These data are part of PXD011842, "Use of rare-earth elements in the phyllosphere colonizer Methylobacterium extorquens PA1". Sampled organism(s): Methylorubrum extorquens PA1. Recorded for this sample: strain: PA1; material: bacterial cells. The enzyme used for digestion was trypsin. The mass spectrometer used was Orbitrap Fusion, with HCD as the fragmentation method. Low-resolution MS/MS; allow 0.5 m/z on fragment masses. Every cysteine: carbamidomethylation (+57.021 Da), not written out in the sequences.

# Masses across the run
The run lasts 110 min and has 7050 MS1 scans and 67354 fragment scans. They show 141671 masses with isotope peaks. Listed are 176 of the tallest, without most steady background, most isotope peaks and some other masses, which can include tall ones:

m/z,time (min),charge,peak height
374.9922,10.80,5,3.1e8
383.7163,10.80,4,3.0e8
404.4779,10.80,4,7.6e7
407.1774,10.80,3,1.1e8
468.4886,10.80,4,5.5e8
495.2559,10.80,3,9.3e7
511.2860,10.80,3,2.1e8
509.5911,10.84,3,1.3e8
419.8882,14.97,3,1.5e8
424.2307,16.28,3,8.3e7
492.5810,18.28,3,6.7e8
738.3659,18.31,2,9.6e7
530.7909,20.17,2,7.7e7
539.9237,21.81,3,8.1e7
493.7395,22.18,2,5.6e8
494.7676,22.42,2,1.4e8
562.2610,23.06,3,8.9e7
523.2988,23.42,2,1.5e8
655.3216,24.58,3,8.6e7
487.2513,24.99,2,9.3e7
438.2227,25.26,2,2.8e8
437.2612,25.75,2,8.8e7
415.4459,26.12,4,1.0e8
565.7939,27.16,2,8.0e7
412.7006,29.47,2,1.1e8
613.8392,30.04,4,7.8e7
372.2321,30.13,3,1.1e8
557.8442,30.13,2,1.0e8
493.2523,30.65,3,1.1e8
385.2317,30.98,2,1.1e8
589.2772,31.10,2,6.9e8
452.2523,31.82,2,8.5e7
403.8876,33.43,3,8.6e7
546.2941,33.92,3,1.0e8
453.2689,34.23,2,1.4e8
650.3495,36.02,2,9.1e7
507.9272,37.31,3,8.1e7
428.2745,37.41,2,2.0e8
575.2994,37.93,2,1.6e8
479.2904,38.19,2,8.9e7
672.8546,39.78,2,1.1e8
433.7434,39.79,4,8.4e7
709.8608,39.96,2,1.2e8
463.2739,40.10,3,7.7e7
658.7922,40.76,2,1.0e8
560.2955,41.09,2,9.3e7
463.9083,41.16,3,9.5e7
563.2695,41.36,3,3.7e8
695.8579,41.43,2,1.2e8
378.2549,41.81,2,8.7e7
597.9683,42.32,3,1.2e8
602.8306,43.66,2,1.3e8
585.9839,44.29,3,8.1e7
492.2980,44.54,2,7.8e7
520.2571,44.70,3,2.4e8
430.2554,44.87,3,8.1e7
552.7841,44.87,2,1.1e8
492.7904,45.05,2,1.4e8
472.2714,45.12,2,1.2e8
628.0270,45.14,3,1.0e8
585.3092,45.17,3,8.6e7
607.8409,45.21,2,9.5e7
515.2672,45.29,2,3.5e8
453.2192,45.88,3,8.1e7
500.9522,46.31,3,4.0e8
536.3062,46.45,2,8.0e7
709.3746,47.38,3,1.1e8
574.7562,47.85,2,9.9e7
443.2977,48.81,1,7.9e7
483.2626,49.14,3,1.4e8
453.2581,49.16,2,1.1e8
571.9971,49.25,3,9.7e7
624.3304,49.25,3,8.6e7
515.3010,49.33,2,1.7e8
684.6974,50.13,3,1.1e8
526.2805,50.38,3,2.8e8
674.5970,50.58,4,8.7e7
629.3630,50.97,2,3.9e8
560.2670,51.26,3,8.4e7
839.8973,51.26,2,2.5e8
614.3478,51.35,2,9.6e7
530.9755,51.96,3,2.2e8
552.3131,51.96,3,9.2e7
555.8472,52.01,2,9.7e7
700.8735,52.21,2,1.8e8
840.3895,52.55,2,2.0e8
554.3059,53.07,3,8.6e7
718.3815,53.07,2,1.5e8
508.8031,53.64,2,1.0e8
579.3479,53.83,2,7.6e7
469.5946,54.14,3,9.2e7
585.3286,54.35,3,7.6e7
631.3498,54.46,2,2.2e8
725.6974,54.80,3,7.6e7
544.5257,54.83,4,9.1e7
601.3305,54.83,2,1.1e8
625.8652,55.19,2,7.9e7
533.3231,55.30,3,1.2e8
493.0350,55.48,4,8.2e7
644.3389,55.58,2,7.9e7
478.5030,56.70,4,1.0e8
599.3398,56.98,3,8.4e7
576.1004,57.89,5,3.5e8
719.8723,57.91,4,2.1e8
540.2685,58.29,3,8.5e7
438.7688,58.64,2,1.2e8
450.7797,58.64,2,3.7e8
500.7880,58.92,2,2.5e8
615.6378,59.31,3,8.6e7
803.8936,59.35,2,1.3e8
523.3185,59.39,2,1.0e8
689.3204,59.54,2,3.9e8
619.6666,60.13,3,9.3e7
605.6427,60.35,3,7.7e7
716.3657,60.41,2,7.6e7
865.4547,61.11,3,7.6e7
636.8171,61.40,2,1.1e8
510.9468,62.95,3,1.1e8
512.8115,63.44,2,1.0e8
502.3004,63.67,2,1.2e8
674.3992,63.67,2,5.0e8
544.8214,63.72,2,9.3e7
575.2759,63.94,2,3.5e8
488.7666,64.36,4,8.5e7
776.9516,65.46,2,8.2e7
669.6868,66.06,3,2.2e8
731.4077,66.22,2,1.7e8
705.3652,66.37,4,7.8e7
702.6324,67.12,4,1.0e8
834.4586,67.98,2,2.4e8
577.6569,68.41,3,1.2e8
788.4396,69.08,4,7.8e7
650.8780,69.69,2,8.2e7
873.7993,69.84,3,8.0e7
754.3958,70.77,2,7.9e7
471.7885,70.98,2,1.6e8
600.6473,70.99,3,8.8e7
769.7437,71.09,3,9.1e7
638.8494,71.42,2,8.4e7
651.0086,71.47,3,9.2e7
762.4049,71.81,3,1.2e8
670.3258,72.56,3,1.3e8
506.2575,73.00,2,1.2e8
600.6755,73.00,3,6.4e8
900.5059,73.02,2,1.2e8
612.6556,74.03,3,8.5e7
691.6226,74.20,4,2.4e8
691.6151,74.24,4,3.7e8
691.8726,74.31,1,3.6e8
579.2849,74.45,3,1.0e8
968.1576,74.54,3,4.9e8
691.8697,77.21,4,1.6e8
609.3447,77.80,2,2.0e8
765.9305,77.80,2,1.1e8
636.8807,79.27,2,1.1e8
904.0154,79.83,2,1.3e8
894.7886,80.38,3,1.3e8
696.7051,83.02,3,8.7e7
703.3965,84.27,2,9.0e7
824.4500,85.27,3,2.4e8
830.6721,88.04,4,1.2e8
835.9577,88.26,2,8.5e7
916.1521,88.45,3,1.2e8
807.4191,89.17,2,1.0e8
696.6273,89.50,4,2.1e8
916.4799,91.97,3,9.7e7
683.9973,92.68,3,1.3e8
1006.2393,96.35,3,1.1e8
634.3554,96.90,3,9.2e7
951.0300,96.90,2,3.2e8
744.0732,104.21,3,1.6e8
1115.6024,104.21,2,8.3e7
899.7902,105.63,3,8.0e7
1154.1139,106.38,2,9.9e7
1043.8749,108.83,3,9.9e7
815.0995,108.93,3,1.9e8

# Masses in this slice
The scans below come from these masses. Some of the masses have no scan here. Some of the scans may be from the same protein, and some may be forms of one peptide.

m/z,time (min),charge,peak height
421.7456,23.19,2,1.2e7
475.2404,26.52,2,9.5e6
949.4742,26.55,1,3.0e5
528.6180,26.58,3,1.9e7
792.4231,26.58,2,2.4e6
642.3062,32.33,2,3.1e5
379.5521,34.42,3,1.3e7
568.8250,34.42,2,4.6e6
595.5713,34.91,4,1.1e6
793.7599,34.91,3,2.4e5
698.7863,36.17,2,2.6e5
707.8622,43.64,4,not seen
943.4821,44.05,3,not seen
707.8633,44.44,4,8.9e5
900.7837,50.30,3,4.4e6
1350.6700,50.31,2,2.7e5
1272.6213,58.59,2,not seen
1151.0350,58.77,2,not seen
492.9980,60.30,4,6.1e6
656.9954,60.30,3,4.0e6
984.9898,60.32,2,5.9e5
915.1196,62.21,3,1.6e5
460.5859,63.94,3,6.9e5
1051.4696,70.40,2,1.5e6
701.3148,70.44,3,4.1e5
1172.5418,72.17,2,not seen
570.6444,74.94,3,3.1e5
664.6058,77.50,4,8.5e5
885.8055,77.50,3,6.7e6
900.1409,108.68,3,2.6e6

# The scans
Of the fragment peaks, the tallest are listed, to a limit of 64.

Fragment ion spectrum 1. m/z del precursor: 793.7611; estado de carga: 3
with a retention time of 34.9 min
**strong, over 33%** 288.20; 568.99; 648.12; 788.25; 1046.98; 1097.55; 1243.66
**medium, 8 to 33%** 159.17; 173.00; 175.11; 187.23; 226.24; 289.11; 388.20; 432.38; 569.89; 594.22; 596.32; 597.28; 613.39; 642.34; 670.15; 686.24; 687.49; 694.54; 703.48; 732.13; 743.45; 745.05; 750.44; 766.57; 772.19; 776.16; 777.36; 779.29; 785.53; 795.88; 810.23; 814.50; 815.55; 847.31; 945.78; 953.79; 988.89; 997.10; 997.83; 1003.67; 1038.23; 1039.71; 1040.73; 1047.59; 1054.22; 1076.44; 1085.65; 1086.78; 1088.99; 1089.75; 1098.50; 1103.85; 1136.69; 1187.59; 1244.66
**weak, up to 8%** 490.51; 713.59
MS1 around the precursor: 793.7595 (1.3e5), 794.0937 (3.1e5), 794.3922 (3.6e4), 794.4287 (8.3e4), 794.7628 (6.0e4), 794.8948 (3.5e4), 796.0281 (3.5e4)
Peak annotations: 159.17 (a2), 175.11 (y1), 187.23 (b2), 288.20 (y2), 568.99 (y10^2), 597.28 (y11^2), 613.39 (b13-H2O^2), 642.34 (y5), 648.12 (y12^2), 687.49 (b7), 743.45 (y6), 814.50 (y7), 815.55 (y7 isotope), 847.31 (y16^2), 953.79 (y18^2), 997.10 (y19^2), 1039.71 (y9), 1040.73 (y9 isotope), 1046.98 (b21^2), 1085.65 (b11), 1086.78 (b11 isotope), 1097.55 (y21^2), 1136.69 (y10), 1243.66 (b13), 1244.66 (b13 isotope)
Possible identities:
- SVSLSGRPTAETGPPKATPQEIR, probability 99%
Source protein: MucR family transcriptional regulator (BK022_13620, A0A1S1P548, Methylorubrum extorquens)

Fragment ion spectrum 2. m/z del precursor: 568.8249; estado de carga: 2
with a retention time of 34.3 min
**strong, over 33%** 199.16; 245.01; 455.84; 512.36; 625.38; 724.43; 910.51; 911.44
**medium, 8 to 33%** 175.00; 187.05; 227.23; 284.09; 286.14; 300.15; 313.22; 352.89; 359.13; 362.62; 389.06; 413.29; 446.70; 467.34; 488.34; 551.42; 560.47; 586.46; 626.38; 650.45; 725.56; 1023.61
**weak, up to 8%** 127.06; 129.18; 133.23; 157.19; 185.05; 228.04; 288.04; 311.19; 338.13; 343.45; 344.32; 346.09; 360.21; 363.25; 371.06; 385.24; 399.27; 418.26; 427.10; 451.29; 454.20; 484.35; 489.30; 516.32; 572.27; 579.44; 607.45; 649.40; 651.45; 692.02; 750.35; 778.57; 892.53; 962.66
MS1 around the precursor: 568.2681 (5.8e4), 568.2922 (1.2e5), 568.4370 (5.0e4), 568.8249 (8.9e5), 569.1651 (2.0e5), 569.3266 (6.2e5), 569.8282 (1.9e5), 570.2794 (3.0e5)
Peak annotations: 157.19 (y1-H2O), 199.16 (a2), 227.23 (b2), 284.09 (b3), 313.22 (y5^2), 359.13 (y3), 360.21 (y3 isotope), 362.62 (y6^2), 385.24 (a4), 413.29 (b4), 455.84 (y8^2), 484.35 (a5), 488.34 (y4), 489.30 (y4 isotope), 512.36 (b5), 607.45 (y5-H2O), 625.38 (y5), 626.38 (y5 isotope), 649.40 (b6), 724.43 (y6), 725.56 (y6 isotope), 778.57 (b7), 892.53 (y8-H2O), 910.51 (y8), 911.44 (y8 isotope), 962.66 (b9), 1023.61 (y9)
Possible identities:
- LLGEVHEAIR, probability 99%
Source protein: MucR family transcriptional regulator (BK022_13620, A0A1S1P548, Methylorubrum extorquens)

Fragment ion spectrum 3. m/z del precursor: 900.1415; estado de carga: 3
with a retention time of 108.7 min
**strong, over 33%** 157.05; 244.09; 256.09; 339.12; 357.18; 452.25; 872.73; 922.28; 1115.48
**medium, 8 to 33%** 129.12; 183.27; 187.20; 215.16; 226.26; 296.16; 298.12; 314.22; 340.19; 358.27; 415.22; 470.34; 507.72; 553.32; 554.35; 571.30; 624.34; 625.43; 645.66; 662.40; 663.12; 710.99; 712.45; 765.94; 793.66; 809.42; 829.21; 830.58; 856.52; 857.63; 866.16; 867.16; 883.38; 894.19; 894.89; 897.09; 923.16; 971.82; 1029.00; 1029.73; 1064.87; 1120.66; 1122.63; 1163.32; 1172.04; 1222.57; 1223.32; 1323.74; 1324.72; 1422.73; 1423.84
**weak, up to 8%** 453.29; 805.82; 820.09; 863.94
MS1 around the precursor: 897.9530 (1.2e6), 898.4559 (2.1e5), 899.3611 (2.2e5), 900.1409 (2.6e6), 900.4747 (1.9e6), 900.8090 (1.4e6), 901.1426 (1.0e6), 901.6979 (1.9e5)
Peak annotations: 129.12 (a1 or y1-H2O), 157.05 (b1), 244.09 (y2), 256.09 (b2), 339.12 (b3-H2O or y3-H2O), 357.18 (y3 or b3), 452.25 (b4-H2O), 453.29 (b4-H2O isotope), 470.34 (b4), 553.32 (b5-H2O), 571.30 (b5), 624.34 (b6-H2O), 625.43 (b6-H2O isotope), 662.40 (y12^2), 793.66 (y14^2), 820.09 (y15-H2O^2), 829.21 (y15^2), 856.52 (b8), 857.63 (b8 isotope), 872.73 (y16^2), 894.19 (prec-H2O^3), 922.28 (y17^2), 971.82 (y18^2), 1029.00 (y19^2), 1064.87 (y20^2), 1115.48 (y21^2), 1122.63 (y10), 1172.04 (y22^2 or b22^2), 1222.57 (y23^2), 1323.74 (y12), 1324.72 (y12 isotope), 1422.73 (y13), 1423.84 (y13 isotope)
Possible identities:
- [Carbamyl]-LVTLTADVVSAYVSNNHVQSAELPK, probability 85%
Source protein: MucR family transcriptional regulator (BK022_13620, A0A1S1P548, Methylorubrum extorquens)

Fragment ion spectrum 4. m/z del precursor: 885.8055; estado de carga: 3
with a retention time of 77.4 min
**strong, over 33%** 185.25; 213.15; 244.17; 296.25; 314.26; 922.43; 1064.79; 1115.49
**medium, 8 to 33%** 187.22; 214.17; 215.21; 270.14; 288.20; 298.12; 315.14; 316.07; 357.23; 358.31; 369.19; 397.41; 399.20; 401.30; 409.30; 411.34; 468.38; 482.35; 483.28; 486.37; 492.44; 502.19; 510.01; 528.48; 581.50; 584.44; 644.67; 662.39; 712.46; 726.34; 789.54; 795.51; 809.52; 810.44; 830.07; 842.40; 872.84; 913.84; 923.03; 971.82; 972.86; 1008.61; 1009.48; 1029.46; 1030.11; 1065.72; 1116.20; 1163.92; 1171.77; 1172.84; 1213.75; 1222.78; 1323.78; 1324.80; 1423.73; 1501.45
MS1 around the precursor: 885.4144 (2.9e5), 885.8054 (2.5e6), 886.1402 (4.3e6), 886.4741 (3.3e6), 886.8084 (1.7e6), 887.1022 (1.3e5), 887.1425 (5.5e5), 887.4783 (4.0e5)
Relative to scan 3, this peptide measures about 43.01 Da lighter. The peaks in common include scan 3's y12, y12^2, y16^2, y17^2, y18^2, y19^2, y20^2 and y21^2. Shifted by that mass: that scan's b2 to 213.15, b5 to 528.48.
Peak annotations: 185.25 (a2), 213.15 (b2), 244.17 (y2), 296.25 (b3-H2O), 314.26 (b3), 357.23 (y3), 409.30 (b4-H2O), 468.38 (y4-H2O), 486.37 (y4), 528.48 (b5), 662.39 (y12^2), 795.51 (b8-H2O), 872.84 (y16^2), 922.43 (y17^2), 971.82 (y18^2), 1008.61 (y9), 1029.46 (y19^2), 1064.79 (y20^2), 1115.49 (y21^2), 1171.77 (y22^2), 1323.78 (y12), 1324.80 (y12 isotope)
Possible identities:
- LVTLTADVVSAYVSNNHVQSAELPK, probability 99%
Source protein: MucR family transcriptional regulator (BK022_13620, A0A1S1P548, Methylorubrum extorquens)

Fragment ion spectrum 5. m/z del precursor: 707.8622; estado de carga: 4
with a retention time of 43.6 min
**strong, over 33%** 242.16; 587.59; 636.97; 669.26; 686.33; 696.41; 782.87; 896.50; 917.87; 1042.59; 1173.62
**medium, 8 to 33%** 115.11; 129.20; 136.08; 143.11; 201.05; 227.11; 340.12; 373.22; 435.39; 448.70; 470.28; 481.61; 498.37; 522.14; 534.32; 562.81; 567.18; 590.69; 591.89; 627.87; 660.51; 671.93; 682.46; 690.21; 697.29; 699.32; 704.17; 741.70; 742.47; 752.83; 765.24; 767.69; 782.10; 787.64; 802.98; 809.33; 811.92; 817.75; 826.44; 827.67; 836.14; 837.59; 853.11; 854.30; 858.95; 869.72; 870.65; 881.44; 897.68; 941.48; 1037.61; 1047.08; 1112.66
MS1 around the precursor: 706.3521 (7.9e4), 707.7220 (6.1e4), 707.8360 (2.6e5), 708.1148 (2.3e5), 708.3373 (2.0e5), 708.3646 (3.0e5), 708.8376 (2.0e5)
Peak annotations: 129.20 (a1 or y1-H2O), 242.16 (a2), 435.39 (y8^2), 448.70 (b8^2), 470.28 (b4), 498.37 (b9^2), 562.81 (b10^2), 567.18 (b5), 669.26 (y13^2), 682.46 (b13^2), 696.41 (b6), 782.10 (y15^2), 817.75 (y16^2), 836.14 (b16-H2O^2), 853.11 (y17^2), 869.72 (y8), 896.50 (b8), 897.68 (b8 isotope), 917.87 (y18^2)
Possible identities:
- RIAEPEAEVEAAPEPVAAEPEPAAEKK, probability 99%
Source protein: MucR family transcriptional regulator (BK022_13620, A0A1S1P548, Methylorubrum extorquens)

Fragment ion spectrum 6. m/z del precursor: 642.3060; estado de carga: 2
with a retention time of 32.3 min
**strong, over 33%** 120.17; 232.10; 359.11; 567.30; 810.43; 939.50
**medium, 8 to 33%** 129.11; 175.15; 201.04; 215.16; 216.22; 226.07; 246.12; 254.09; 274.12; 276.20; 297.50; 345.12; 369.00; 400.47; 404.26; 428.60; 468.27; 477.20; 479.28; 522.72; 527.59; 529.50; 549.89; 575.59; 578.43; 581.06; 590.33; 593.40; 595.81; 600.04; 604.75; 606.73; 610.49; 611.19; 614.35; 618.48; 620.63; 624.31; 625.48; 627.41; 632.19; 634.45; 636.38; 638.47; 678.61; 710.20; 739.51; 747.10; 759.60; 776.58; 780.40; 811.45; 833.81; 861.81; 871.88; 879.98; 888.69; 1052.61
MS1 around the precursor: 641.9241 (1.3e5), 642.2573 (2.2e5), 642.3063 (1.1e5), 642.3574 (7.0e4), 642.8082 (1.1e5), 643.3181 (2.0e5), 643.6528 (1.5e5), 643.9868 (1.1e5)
Peak annotations: 175.15 (y1), 232.10 (b2), 276.20 (y2), 345.12 (b3), 404.26 (y3), 567.30 (y4), 638.47 (y5), 739.51 (y6), 810.43 (y7), 811.45 (y7 isotope), 939.50 (y8), 1052.61 (y9)
Possible identities:
- ACLEATAYQTR, probability 99%
Source protein: Glycerol kinase (glpK, A9W8T7, Methylorubrum extorquens)

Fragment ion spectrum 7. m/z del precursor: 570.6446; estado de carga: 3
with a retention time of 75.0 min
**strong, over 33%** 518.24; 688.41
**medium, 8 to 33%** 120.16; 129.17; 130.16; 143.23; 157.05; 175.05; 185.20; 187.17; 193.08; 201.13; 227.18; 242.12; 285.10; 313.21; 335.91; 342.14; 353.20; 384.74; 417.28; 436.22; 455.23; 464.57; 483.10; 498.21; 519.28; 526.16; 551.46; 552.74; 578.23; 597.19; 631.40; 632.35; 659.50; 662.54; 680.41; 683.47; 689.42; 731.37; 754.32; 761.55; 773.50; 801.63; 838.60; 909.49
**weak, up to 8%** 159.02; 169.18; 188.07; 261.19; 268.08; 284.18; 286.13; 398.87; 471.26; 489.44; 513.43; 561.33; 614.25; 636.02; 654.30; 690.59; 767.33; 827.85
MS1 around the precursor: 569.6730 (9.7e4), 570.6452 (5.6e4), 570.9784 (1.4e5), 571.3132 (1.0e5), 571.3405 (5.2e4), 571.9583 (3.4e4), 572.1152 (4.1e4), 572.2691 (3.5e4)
Peak annotations: 129.17 (b2), 157.05 (y1-H2O or b4^2), 175.05 (y1), 242.12 (b3), 313.21 (b4), 417.28 (y3), 455.23 (b10^2), 518.24 (y4), 519.28 (y4 isotope), 597.19 (b13^2), 631.40 (y5), 654.30 (b7), 688.41 (y6), 689.42 (y6 isotope), 767.33 (b8), 801.63 (y7), 838.60 (b9), 909.49 (b10)
Possible identities:
- AGLAPEDLAAIGITNQR, probability 99%
Source protein: Glycerol kinase (glpK, A9W8T7, Methylorubrum extorquens)

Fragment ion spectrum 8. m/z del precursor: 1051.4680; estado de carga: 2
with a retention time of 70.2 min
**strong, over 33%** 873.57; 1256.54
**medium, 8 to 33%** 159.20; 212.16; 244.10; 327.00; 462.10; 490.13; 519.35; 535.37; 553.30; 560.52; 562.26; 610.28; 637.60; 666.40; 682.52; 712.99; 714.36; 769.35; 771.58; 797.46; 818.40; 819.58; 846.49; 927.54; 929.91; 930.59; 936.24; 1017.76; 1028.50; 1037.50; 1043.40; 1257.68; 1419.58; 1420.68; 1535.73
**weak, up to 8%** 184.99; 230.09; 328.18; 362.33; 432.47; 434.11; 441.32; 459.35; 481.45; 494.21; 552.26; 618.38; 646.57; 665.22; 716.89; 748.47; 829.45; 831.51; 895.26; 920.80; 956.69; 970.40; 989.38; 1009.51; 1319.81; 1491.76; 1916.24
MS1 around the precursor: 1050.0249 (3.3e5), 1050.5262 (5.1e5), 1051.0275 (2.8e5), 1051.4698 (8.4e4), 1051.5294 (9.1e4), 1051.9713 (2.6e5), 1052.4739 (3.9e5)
Peak annotations: 244.10 (b2), 519.35 (y4), 666.40 (b6-NH3), 682.52 (y5), 769.35 (y6), 818.40 (a7), 829.45 (b7-NH3), 846.49 (b7), 873.57 (y15^2), 927.54 (y8), 929.91 (y16^2), 1028.50 (y9), 1256.54 (y11), 1257.68 (y11 isotope), 1419.58 (y12), 1420.68 (b13)
Possible identities:
- WGLPNDYPMTSASYSEQR, probability 99%
Source protein: MucR family transcriptional regulator (BK022_13620, A0A1S1P548, Methylorubrum extorquens)

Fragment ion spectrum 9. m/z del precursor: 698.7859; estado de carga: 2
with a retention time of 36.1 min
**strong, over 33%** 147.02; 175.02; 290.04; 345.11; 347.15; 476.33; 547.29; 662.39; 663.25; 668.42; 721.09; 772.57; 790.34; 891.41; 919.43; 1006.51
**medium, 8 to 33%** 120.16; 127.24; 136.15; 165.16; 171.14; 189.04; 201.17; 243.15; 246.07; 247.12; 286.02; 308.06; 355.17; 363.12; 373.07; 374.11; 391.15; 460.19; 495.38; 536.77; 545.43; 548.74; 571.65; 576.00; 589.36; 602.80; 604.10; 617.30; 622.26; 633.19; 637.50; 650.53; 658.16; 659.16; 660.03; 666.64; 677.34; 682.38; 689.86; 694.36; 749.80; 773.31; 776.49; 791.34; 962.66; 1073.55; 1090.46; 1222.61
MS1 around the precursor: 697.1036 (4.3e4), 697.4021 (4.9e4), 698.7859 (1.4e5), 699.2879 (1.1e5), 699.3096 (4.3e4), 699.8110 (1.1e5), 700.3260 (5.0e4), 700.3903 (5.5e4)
Peak annotations: -
Possible identities: unidentified

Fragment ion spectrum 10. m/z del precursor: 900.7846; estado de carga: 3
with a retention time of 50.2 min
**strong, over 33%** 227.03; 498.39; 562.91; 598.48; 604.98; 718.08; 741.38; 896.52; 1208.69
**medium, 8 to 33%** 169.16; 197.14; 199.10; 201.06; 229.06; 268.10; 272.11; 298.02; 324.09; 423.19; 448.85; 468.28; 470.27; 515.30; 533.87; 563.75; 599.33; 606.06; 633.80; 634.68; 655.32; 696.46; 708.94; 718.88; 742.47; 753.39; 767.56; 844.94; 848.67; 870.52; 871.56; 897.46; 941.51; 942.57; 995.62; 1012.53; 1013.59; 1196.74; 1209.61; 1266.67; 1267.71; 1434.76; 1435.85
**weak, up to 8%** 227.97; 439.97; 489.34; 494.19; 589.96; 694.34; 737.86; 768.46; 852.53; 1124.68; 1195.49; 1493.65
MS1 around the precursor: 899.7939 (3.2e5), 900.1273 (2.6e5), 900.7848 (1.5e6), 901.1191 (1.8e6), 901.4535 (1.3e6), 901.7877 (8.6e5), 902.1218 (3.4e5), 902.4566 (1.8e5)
Against scan 5, this peptide measures about 128.09 Da lighter. Shared peaks include that scan's b4, b6, b8, b8^2, b9^2 and b10^2. Shifted by that mass, divided by the ion's charge: that scan's y8 to 741.38 (y7 here), y13^2 to 604.98 (y12^2 here), y15^2 to 718.08 (y14^2 here), y16^2 to 753.39 (y15^2 here).
Peak annotations: 448.85 (b8^2), 470.27 (b4), 489.34 (b9-H2O^2), 498.39 (b9^2), 515.30 (y5), 562.91 (b10^2), 598.48 (b11^2), 604.98 (y12^2), 633.80 (b12^2), 696.46 (b6), 708.94 (y14-H2O^2), 718.08 (y14^2), 737.86 (b14-H2O^2), 741.38 (y7), 742.47 (y7 isotope), 753.39 (y15^2), 767.56 (b7), 768.46 (b7 isotope), 852.53 (y8-H2O), 870.52 (y8), 871.56 (y8 isotope), 896.52 (b8), 897.46 (b8 isotope), 941.51 (y9), 942.57 (y9 isotope), 995.62 (b9), 1012.53 (y10), 1013.59 (y10 isotope), 1124.68 (b10), 1195.49 (b11), 1208.69 (y12), 1209.61 (y12 isotope), 1266.67 (b12), 1267.71 (b12 isotope), 1434.76 (y14), 1435.85 (y14 isotope)
Possible identities:
- RIAEPEAEVEAAPEPVAAEPEPAAEK, probability 99%
Source protein: MucR family transcriptional regulator (BK022_13620, A0A1S1P548, Methylorubrum extorquens)

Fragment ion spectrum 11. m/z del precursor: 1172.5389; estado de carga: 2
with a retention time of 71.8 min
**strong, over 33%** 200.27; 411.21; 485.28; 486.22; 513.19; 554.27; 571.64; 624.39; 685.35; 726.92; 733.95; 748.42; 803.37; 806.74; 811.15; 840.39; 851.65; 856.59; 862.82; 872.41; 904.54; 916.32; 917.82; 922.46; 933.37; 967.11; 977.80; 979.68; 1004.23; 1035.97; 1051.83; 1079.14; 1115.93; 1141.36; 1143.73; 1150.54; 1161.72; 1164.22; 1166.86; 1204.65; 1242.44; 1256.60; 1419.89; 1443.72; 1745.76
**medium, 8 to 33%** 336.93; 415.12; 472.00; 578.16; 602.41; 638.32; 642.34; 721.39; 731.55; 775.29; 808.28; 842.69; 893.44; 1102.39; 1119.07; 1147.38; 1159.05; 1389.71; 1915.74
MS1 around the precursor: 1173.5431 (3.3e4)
Peak annotations: 411.21 (b3-H2O), 415.12 (y3-NH3), 486.22 (b4), 840.39 (y7), 1051.83 (y18^2), 1256.60 (y11), 1419.89 (y12), 1745.76 (y15), 1915.74 (y17)
Possible identities:
- [Carbamyl]-AKWGLPNDYPMTSASYSEQR, probability 35%
Source protein: MucR family transcriptional regulator (BK022_13620, A0A1S1P548, Methylorubrum extorquens), if the peptide is right

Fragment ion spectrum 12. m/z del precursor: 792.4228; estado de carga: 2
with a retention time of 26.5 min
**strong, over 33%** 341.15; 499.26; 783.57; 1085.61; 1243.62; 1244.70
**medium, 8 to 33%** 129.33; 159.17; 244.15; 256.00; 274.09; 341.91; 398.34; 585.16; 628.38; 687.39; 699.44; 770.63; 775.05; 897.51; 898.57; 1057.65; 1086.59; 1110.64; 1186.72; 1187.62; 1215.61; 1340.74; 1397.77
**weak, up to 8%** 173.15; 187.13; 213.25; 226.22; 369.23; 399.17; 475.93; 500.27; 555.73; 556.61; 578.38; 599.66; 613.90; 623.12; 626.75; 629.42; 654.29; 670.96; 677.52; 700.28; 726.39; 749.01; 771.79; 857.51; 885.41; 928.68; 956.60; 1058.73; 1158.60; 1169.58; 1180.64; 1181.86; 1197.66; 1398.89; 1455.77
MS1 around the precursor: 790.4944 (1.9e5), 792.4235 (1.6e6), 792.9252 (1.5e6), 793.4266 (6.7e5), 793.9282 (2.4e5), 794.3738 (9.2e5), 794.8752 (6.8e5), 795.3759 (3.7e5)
Compared with scan 1, this peptide measures about 795.43 Da lighter. The peaks in common include scan 1's b2, b7, b11 and b13. Shifted by that mass: scan 1's y9 to 244.15 (y2 here), y10 to 341.15 (y3 here).
Peak annotations: 159.17 (a2), 187.13 (b2), 226.22 (y2-H2O), 244.15 (y2), 274.09 (b3), 341.15 (y3), 369.23 (b4-H2O), 398.34 (y4), 399.17 (y4 isotope), 499.26 (y5), 500.27 (y5 isotope), 628.38 (y6), 629.42 (y6 isotope), 670.96 (b14^2), 687.39 (b7), 699.44 (y7), 700.28 (y7 isotope), 749.01 (y15^2), 783.57 (prec-H2O^2), 857.51 (a9), 885.41 (b9), 897.51 (y9), 898.57 (y9 isotope), 956.60 (b10), 1057.65 (a11), 1085.61 (b11), 1086.59 (b11 isotope), 1110.64 (y11), 1158.60 (a12), 1169.58 (b12-NH3), 1180.64 (y12-NH3), 1186.72 (b12), 1187.62 (b12 isotope), 1197.66 (y12), 1215.61 (a13), 1243.62 (b13), 1244.70 (b13 isotope), 1340.74 (b14), 1397.77 (y14), 1398.89 (y14 isotope)
Possible identities:
- SVSLSGRPTAETGPPK, probability 99%
Source protein: MucR family transcriptional regulator (BK022_13620, A0A1S1P548, Methylorubrum extorquens)

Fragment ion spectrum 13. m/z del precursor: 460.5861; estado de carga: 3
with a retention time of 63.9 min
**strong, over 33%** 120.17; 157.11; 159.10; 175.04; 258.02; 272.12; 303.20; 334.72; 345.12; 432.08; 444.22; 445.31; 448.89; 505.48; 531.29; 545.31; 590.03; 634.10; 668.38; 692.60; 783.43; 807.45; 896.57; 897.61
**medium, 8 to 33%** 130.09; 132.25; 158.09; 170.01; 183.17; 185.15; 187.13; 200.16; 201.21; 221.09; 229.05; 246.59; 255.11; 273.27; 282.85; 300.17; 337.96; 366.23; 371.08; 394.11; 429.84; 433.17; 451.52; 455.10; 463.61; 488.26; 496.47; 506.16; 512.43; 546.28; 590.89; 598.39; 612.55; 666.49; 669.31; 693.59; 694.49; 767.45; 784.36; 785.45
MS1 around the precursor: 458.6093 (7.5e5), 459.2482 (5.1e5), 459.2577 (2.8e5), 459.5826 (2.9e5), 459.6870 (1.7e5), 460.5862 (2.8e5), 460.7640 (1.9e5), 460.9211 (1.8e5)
Peak annotations: 157.11 (a2 or y1-H2O), 159.10 (Imm-W), 175.04 (y1), 185.15 (b2), 303.20 (y3), 334.72 (y6^2), 448.89 (y8^2), 496.47 (y9-H2O^2), 505.48 (y9^2), 531.29 (y5), 598.39 (y10^2), 634.10 (y11^2), 668.38 (y6), 669.31 (y6 isotope), 783.43 (y7), 784.36 (y7 isotope), 896.57 (y8), 897.61 (y8 isotope)
Possible identities:
- LAWLLDHVEGAR, probability 99%
Source protein: Glycerol kinase (glpK, A9W8T7, Methylorubrum extorquens)

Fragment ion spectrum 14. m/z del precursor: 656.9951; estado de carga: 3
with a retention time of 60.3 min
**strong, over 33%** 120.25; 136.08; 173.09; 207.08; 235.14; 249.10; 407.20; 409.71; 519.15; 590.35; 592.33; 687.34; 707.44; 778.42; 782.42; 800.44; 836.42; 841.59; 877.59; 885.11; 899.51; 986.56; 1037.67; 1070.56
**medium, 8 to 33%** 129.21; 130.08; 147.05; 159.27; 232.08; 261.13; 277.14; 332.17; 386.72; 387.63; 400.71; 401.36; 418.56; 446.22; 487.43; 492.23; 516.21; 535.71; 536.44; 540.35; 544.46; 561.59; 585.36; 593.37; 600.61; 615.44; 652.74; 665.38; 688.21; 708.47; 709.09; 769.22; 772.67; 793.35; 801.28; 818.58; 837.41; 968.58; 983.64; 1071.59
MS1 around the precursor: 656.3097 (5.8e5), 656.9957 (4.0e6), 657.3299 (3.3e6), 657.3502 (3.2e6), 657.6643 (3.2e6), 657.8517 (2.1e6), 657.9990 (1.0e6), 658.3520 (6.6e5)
Peak annotations: 120.25 (Imm-F), 136.08 (Imm-Y), 147.05 (y1), 173.09 (a2), 400.71 (b7^2), 407.20 (y3), 492.23 (y8^2), 535.71 (y9^2), 540.35 (b5), 561.59 (y14^3), 585.36 (y10^2), 590.35 (y15^3), 592.33 (y5), 687.34 (b6), 688.21 (b6 isotope), 707.44 (y6), 709.09 (b13-H2O^2), 800.44 (b7), 801.28 (b7 isotope), 836.42 (y7), 837.41 (y7 isotope), 841.59 (y14^2), 885.11 (y15^2), 899.51 (b8), 983.64 (y8), 986.56 (b9), 1070.56 (y9), 1071.59 (y9 isotope)
Possible identities:
- SISHDFLVSFEDGKPYK, probability 99%
Source protein: MucR family transcriptional regulator (BK022_13620, A0A1S1P548, Methylorubrum extorquens)

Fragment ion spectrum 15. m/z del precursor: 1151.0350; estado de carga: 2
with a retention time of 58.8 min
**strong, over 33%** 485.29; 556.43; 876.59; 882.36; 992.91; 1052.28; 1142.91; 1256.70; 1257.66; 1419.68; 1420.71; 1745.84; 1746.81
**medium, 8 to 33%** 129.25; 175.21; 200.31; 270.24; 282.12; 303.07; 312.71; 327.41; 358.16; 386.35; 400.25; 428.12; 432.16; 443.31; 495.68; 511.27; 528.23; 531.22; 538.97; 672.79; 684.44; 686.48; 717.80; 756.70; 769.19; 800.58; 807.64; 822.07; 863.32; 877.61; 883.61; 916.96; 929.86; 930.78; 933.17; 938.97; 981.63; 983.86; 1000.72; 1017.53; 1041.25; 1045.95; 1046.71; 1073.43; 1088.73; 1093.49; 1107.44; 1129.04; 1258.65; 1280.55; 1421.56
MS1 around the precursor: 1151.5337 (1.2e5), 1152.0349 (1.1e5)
Relative to scan 8, this peptide measures about 199.13 Da heavier. Recurring here: scan 8's y11 and y12. Moved by the same mass: that scan's b2 to 443.31 (b4 here).
Peak annotations: 175.21 (y1), 200.31 (b2), 386.35 (b3), 432.16 (y3), 443.31 (b4), 556.43 (b5), 882.36 (b8), 1017.53 (a9), 1256.70 (y11), 1257.66 (y11 isotope), 1419.68 (y12), 1420.71 (y12 isotope), 1745.84 (y15)
Possible identities:
- AKWGLPNDYPMTSASYSEQR, probability 99%
Source protein: MucR family transcriptional regulator (BK022_13620, A0A1S1P548, Methylorubrum extorquens)

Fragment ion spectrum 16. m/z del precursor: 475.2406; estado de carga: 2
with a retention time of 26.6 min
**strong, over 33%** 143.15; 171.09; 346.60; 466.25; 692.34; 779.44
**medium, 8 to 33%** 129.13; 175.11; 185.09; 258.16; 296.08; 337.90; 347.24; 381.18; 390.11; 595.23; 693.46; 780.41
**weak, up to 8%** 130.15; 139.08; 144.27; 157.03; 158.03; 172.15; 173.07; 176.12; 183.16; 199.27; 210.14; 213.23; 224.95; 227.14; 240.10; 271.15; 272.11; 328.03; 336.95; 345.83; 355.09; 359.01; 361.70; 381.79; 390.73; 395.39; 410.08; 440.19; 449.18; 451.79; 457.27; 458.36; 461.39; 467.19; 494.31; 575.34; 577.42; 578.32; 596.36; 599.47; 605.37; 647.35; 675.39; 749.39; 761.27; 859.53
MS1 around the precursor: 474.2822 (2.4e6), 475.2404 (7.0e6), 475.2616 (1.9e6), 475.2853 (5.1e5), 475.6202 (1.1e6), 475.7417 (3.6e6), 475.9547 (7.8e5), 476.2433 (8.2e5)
Peak annotations: 143.15 (a2), 157.03 (y1-H2O), 171.09 (b2), 175.11 (y1), 240.10 (b3-H2O), 258.16 (b3), 337.90 (y5-H2O^2), 346.60 (y5^2), 355.09 (b4), 381.18 (y6-H2O^2), 390.11 (y6^2), 449.18 (y3-NH3), 595.23 (y4), 596.36 (y4 isotope), 675.39 (y5-NH3), 692.34 (y5), 693.46 (y5 isotope), 779.44 (y6), 780.41 (y6 isotope)
Possible identities:
- GLSPEQYR, probability 99%
Source protein: MucR family transcriptional regulator (BK022_13620, A0A1S1P548, Methylorubrum extorquens)

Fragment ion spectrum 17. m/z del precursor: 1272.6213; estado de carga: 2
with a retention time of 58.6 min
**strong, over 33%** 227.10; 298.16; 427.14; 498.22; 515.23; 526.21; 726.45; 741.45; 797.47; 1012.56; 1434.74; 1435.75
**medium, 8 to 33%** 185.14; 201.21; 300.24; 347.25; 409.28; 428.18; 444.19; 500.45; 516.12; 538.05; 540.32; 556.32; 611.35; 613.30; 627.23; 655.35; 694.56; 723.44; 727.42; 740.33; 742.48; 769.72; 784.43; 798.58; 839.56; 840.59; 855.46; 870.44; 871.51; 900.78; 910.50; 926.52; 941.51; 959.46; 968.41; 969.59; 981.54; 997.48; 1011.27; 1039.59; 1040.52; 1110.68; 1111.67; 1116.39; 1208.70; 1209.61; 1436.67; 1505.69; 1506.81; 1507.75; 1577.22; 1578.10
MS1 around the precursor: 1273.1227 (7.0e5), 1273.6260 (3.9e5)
Compared with scan 10, this peptide measures about 156.10 Da lighter. Recurring here: that scan's y5, y7, y8, y9, y10, y12 and y14. Shifted by that mass: that scan's b6 to 540.32 (b5 here), b7 to 611.35 (b6 here), b8 to 740.33 (b7 here), b9 to 839.56 (b8 here), b10 to 968.41 (b9 here).
Peak annotations: 185.14 (b2), 347.25 (y3), 515.23 (y5), 516.12 (y5 isotope), 540.32 (b5), 611.35 (b6), 723.44 (y7-H2O), 740.33 (b7), 741.45 (y7), 742.48 (y7 isotope), 839.56 (b8), 840.59 (b8 isotope), 870.44 (y8), 941.51 (y9), 968.41 (b9), 1012.56 (y10), 1039.59 (b10), 1040.52 (b10 isotope), 1110.68 (b11), 1111.67 (y11), 1116.39 (y22^2), 1208.70 (y12), 1209.61 (y12 isotope), 1434.74 (y14), 1435.75 (y14 isotope), 1505.69 (y15)
Possible identities:
- IAEPEAEVEAAPEPVAAEPEPAAEK, probability 99%
Source protein: MucR family transcriptional regulator (BK022_13620, A0A1S1P548, Methylorubrum extorquens)

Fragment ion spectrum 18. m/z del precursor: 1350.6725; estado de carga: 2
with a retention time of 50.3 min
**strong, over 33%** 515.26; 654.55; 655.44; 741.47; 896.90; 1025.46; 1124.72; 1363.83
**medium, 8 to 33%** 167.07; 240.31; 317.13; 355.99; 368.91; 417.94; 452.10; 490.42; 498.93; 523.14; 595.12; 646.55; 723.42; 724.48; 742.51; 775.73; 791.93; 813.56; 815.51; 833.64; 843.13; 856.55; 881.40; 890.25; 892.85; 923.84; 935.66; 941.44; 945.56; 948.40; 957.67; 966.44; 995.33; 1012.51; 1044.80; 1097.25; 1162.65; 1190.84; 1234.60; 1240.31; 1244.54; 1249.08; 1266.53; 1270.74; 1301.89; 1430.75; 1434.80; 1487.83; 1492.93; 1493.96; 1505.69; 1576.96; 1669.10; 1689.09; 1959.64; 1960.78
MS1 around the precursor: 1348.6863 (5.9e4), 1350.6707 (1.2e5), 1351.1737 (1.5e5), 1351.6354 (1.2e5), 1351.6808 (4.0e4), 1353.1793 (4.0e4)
Same neutral mass as scan 10, at another charge and at about the same time. Recurring here: that scan's b10, b12, y5, y7, y9, y10 and y14.
Peak annotations: 515.26 (y5), 723.42 (y7-H2O), 724.48 (y7-NH3), 741.47 (y7), 742.51 (y7 isotope), 941.44 (y9), 1012.51 (y10), 1124.72 (b10), 1266.53 (b12), 1363.83 (b13), 1434.80 (y14), 1487.83 (y15-H2O), 1492.93 (b14), 1505.69 (y15), 1576.96 (y16), 1689.09 (b16)
Possible identities:
- RIAEPEAEVEAAPEPVAAEPEPAAEK, probability 90%
Source protein: MucR family transcriptional regulator (BK022_13620, A0A1S1P548, Methylorubrum extorquens)

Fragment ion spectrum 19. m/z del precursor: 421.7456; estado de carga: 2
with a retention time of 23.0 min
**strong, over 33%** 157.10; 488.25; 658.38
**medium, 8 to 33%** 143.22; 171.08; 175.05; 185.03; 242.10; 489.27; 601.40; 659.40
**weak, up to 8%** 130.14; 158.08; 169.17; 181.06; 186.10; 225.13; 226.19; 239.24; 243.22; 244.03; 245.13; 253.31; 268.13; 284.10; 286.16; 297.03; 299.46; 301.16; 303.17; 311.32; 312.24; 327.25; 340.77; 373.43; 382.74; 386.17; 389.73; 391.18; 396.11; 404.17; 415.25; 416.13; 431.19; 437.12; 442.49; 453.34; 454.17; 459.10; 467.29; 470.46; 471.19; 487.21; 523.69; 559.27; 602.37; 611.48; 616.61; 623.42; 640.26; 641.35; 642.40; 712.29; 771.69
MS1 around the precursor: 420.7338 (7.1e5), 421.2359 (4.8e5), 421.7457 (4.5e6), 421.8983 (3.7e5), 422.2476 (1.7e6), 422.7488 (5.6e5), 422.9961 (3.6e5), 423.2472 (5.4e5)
Peak annotations: 157.10 (a2), 175.05 (y1), 185.03 (b2), 242.10 (b3), 286.16 (y2-NH3), 303.17 (y2), 386.17 (y7^2), 431.19 (y3), 471.19 (y4-NH3), 488.25 (y4), 489.27 (y4 isotope), 601.40 (y5), 602.37 (y5 isotope), 641.35 (y6-NH3), 642.40 (y6-NH3 isotope), 658.38 (y6), 659.40 (y6 isotope)
Possible identities:
- ALGLGQQR, probability 99%
Source protein: MucR family transcriptional regulator (BK022_13620, A0A1S1P548, Methylorubrum extorquens)

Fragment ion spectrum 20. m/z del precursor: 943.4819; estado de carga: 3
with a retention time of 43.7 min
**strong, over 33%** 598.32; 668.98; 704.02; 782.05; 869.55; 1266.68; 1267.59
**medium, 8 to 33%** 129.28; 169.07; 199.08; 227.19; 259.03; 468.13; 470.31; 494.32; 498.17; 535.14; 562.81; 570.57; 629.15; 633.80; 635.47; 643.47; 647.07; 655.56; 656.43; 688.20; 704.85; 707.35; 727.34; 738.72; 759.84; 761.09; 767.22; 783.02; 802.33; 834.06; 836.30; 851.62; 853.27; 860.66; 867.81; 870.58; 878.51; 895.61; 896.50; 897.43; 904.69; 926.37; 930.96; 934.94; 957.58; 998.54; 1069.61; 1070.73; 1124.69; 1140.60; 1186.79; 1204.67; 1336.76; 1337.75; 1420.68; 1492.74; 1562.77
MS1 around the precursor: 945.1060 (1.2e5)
Same neutral mass as scan 5, in a different charge state and at about the same time. Recurring here: that scan's b4, b8, b10^2, y8, y13^2, y15^2 and y17^2.
Peak annotations: 470.31 (b4), 562.81 (b10^2), 598.32 (b11^2), 633.80 (b12^2), 643.47 (y6), 668.98 (y13^2), 688.20 (y20^3), 782.05 (y15^2), 853.27 (y17^2), 869.55 (y8), 870.58 (y8 isotope), 878.51 (b8-H2O), 896.50 (b8), 998.54 (y9), 1069.61 (y10), 1124.69 (b10), 1140.60 (y11), 1266.68 (b12), 1267.59 (b12 isotope), 1336.76 (y13 or y26^2), 1492.74 (b14), 1562.77 (y15)
Possible identities:
- RIAEPEAEVEAAPEPVAAEPEPAAEKK, probability 99%
Source protein: MucR family transcriptional regulator (BK022_13620, A0A1S1P548, Methylorubrum extorquens)

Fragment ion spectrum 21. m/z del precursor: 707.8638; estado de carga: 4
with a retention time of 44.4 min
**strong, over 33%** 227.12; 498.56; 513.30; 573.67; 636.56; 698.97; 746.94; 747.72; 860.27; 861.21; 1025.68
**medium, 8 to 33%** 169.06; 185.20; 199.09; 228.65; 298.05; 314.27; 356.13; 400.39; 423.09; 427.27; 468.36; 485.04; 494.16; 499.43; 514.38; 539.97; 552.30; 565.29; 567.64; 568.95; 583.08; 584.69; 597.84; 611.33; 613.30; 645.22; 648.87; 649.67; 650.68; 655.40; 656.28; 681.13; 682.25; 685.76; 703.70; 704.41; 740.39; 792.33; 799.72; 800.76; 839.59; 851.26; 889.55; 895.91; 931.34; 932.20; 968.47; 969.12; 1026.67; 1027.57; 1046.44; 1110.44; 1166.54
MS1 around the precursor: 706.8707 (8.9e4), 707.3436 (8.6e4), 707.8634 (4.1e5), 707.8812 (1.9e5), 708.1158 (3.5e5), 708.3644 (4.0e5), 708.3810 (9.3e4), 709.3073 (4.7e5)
Compared with scan 17, this peptide measures about 284.20 Da heavier. Recurring here: that scan's b2, b6, b7 and b9. Moved by the same mass: scan 17's y7 to 1025.68 (y9 here).
Peak annotations: 185.20 (b2), 314.27 (b3), 400.39 (y7^2), 498.56 (y14^3), 513.30 (y9^2), 573.67 (y16^3), 611.33 (b6), 648.87 (y12^2), 703.70 (prec-H2O^4), 740.39 (b7), 746.94 (y14^2), 839.59 (b8 or y24^3), 860.27 (y16^2), 931.34 (y18^2), 968.47 (b9), 1025.68 (y9), 1026.67 (y9 isotope)
Possible identities:
- IAEPEAEVEAAPEPVAAEPEPAAEKKR, probability 99%
Source protein: MucR family transcriptional regulator (BK022_13620, A0A1S1P548, Methylorubrum extorquens)

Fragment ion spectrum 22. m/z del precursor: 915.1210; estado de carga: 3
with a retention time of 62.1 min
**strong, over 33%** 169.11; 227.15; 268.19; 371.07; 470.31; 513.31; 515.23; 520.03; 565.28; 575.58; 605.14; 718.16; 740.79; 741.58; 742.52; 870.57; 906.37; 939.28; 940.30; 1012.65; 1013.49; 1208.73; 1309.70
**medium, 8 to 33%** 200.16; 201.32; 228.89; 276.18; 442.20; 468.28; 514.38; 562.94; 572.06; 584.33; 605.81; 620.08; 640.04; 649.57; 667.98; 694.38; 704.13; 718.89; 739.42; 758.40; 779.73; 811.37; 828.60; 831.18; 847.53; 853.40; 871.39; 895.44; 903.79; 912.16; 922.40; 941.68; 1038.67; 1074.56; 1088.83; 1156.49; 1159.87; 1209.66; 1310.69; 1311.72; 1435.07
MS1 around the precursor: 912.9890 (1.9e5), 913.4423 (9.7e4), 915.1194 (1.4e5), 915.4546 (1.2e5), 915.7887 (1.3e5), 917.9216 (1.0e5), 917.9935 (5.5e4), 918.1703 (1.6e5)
Against scan 10, this peptide measures about 43.01 Da heavier. The peaks in common include scan 10's y5, y7, y8, y9, y10, y12, y12^2 and y14^2. Moved by the same mass, divided by the ion's charge: scan 10's b4 to 513.31, b6 to 739.42, b8 to 939.28, b8^2 to 470.31, b9 to 1038.67.
Peak annotations: 200.16 (b1), 276.18 (y2), 470.31 (b8^2), 513.31 (b4), 514.38 (b4 isotope), 515.23 (y5), 520.03 (b9^2), 584.33 (b10^2), 605.14 (y12^2), 620.08 (b11^2), 704.13 (b13^2), 718.16 (y14^2), 739.42 (b6), 741.58 (y7), 853.40 (y17^2 or y8-NH3), 870.57 (y8), 871.39 (y8 isotope), 922.40 (b8-NH3), 939.28 (b8), 941.68 (y9), 1012.65 (y10), 1013.49 (y10 isotope), 1038.67 (b9), 1208.73 (y12), 1209.66 (y12 isotope), 1309.70 (b12), 1310.69 (b12 isotope)
Possible identities:
- [Carbamyl]-RIAEPEAEVEAAPEPVAAEPEPAAEK, probability 75%
Source protein: MucR family transcriptional regulator (BK022_13620, A0A1S1P548, Methylorubrum extorquens), if the peptide is right

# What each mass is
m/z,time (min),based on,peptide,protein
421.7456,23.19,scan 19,ALGLGQQR,MucR family transcriptional regulator (A0A1S1P548)
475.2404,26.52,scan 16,GLSPEQYR,MucR family transcriptional regulator (A0A1S1P548)
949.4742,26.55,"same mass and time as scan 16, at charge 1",GLSPEQYR,MucR family transcriptional regulator (A0A1S1P548)
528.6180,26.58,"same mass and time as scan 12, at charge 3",SVSLSGRPTAETGPPK,MucR family transcriptional regulator (A0A1S1P548)
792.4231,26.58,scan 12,SVSLSGRPTAETGPPK,MucR family transcriptional regulator (A0A1S1P548)
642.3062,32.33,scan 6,ACLEATAYQTR,glpK
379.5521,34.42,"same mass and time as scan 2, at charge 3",LLGEVHEAIR,MucR family transcriptional regulator (A0A1S1P548)
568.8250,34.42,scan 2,LLGEVHEAIR,MucR family transcriptional regulator (A0A1S1P548)
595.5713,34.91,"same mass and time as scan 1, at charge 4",SVSLSGRPTAETGPPKATPQEIR,MucR family transcriptional regulator (A0A1S1P548)
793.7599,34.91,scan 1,SVSLSGRPTAETGPPKATPQEIR,MucR family transcriptional regulator (A0A1S1P548)
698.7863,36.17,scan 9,no label,-
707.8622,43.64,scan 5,RIAEPEAEVEAAPEPVAAEPEPAAEKK,MucR family transcriptional regulator (A0A1S1P548)
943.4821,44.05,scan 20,RIAEPEAEVEAAPEPVAAEPEPAAEKK,MucR family transcriptional regulator (A0A1S1P548)
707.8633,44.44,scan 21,IAEPEAEVEAAPEPVAAEPEPAAEKKR,MucR family transcriptional regulator (A0A1S1P548)
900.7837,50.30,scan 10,RIAEPEAEVEAAPEPVAAEPEPAAEK,MucR family transcriptional regulator (A0A1S1P548)
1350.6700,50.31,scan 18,RIAEPEAEVEAAPEPVAAEPEPAAEK,MucR family transcriptional regulator (A0A1S1P548)
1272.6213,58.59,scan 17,IAEPEAEVEAAPEPVAAEPEPAAEK,MucR family transcriptional regulator (A0A1S1P548)
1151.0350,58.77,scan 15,AKWGLPNDYPMTSASYSEQR,MucR family transcriptional regulator (A0A1S1P548)
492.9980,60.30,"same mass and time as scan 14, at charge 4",SISHDFLVSFEDGKPYK,MucR family transcriptional regulator (A0A1S1P548)
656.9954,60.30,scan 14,SISHDFLVSFEDGKPYK,MucR family transcriptional regulator (A0A1S1P548)
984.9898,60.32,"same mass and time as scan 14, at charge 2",SISHDFLVSFEDGKPYK,MucR family transcriptional regulator (A0A1S1P548)
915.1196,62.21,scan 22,[Carbamyl]-RIAEPEAEVEAAPEPVAAEPEPAAEK (uncertain),"MucR family transcriptional regulator (A0A1S1P548), if the peptide is right"
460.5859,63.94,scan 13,LAWLLDHVEGAR,glpK
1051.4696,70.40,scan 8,WGLPNDYPMTSASYSEQR,MucR family transcriptional regulator (A0A1S1P548)
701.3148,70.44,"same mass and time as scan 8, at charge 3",WGLPNDYPMTSASYSEQR,MucR family transcriptional regulator (A0A1S1P548)
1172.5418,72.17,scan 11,[Carbamyl]-AKWGLPNDYPMTSASYSEQR (only a guess),"MucR family transcriptional regulator (A0A1S1P548), if the peptide is right"
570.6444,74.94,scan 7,AGLAPEDLAAIGITNQR,glpK
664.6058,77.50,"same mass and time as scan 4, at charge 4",LVTLTADVVSAYVSNNHVQSAELPK,MucR family transcriptional regulator (A0A1S1P548)
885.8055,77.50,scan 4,LVTLTADVVSAYVSNNHVQSAELPK,MucR family transcriptional regulator (A0A1S1P548)
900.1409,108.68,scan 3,[Carbamyl]-LVTLTADVVSAYVSNNHVQSAELPK,MucR family transcriptional regulator (A0A1S1P548)

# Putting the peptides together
- Scans 1, 2, 3, 4, 5, 8, 10, 12, 14, 15, 16, 17, 18, 19, 20 and 21: 13 peptides of MucR family transcriptional regulator (BK022_13620, A0A1S1P548, Methylorubrum extorquens). These scans cover residues 13-70, 72-88, 98-125, 131-138 and 140-167 of its 176 residues. Scans 11 and 22 may belong here too.
- Scans 6, 7 and 13: 3 peptides of Glycerol kinase (glpK, A9W8T7, Methylorubrum extorquens). These scans cover residues 66-82, 140-151 and 379-389 of its 501 residues.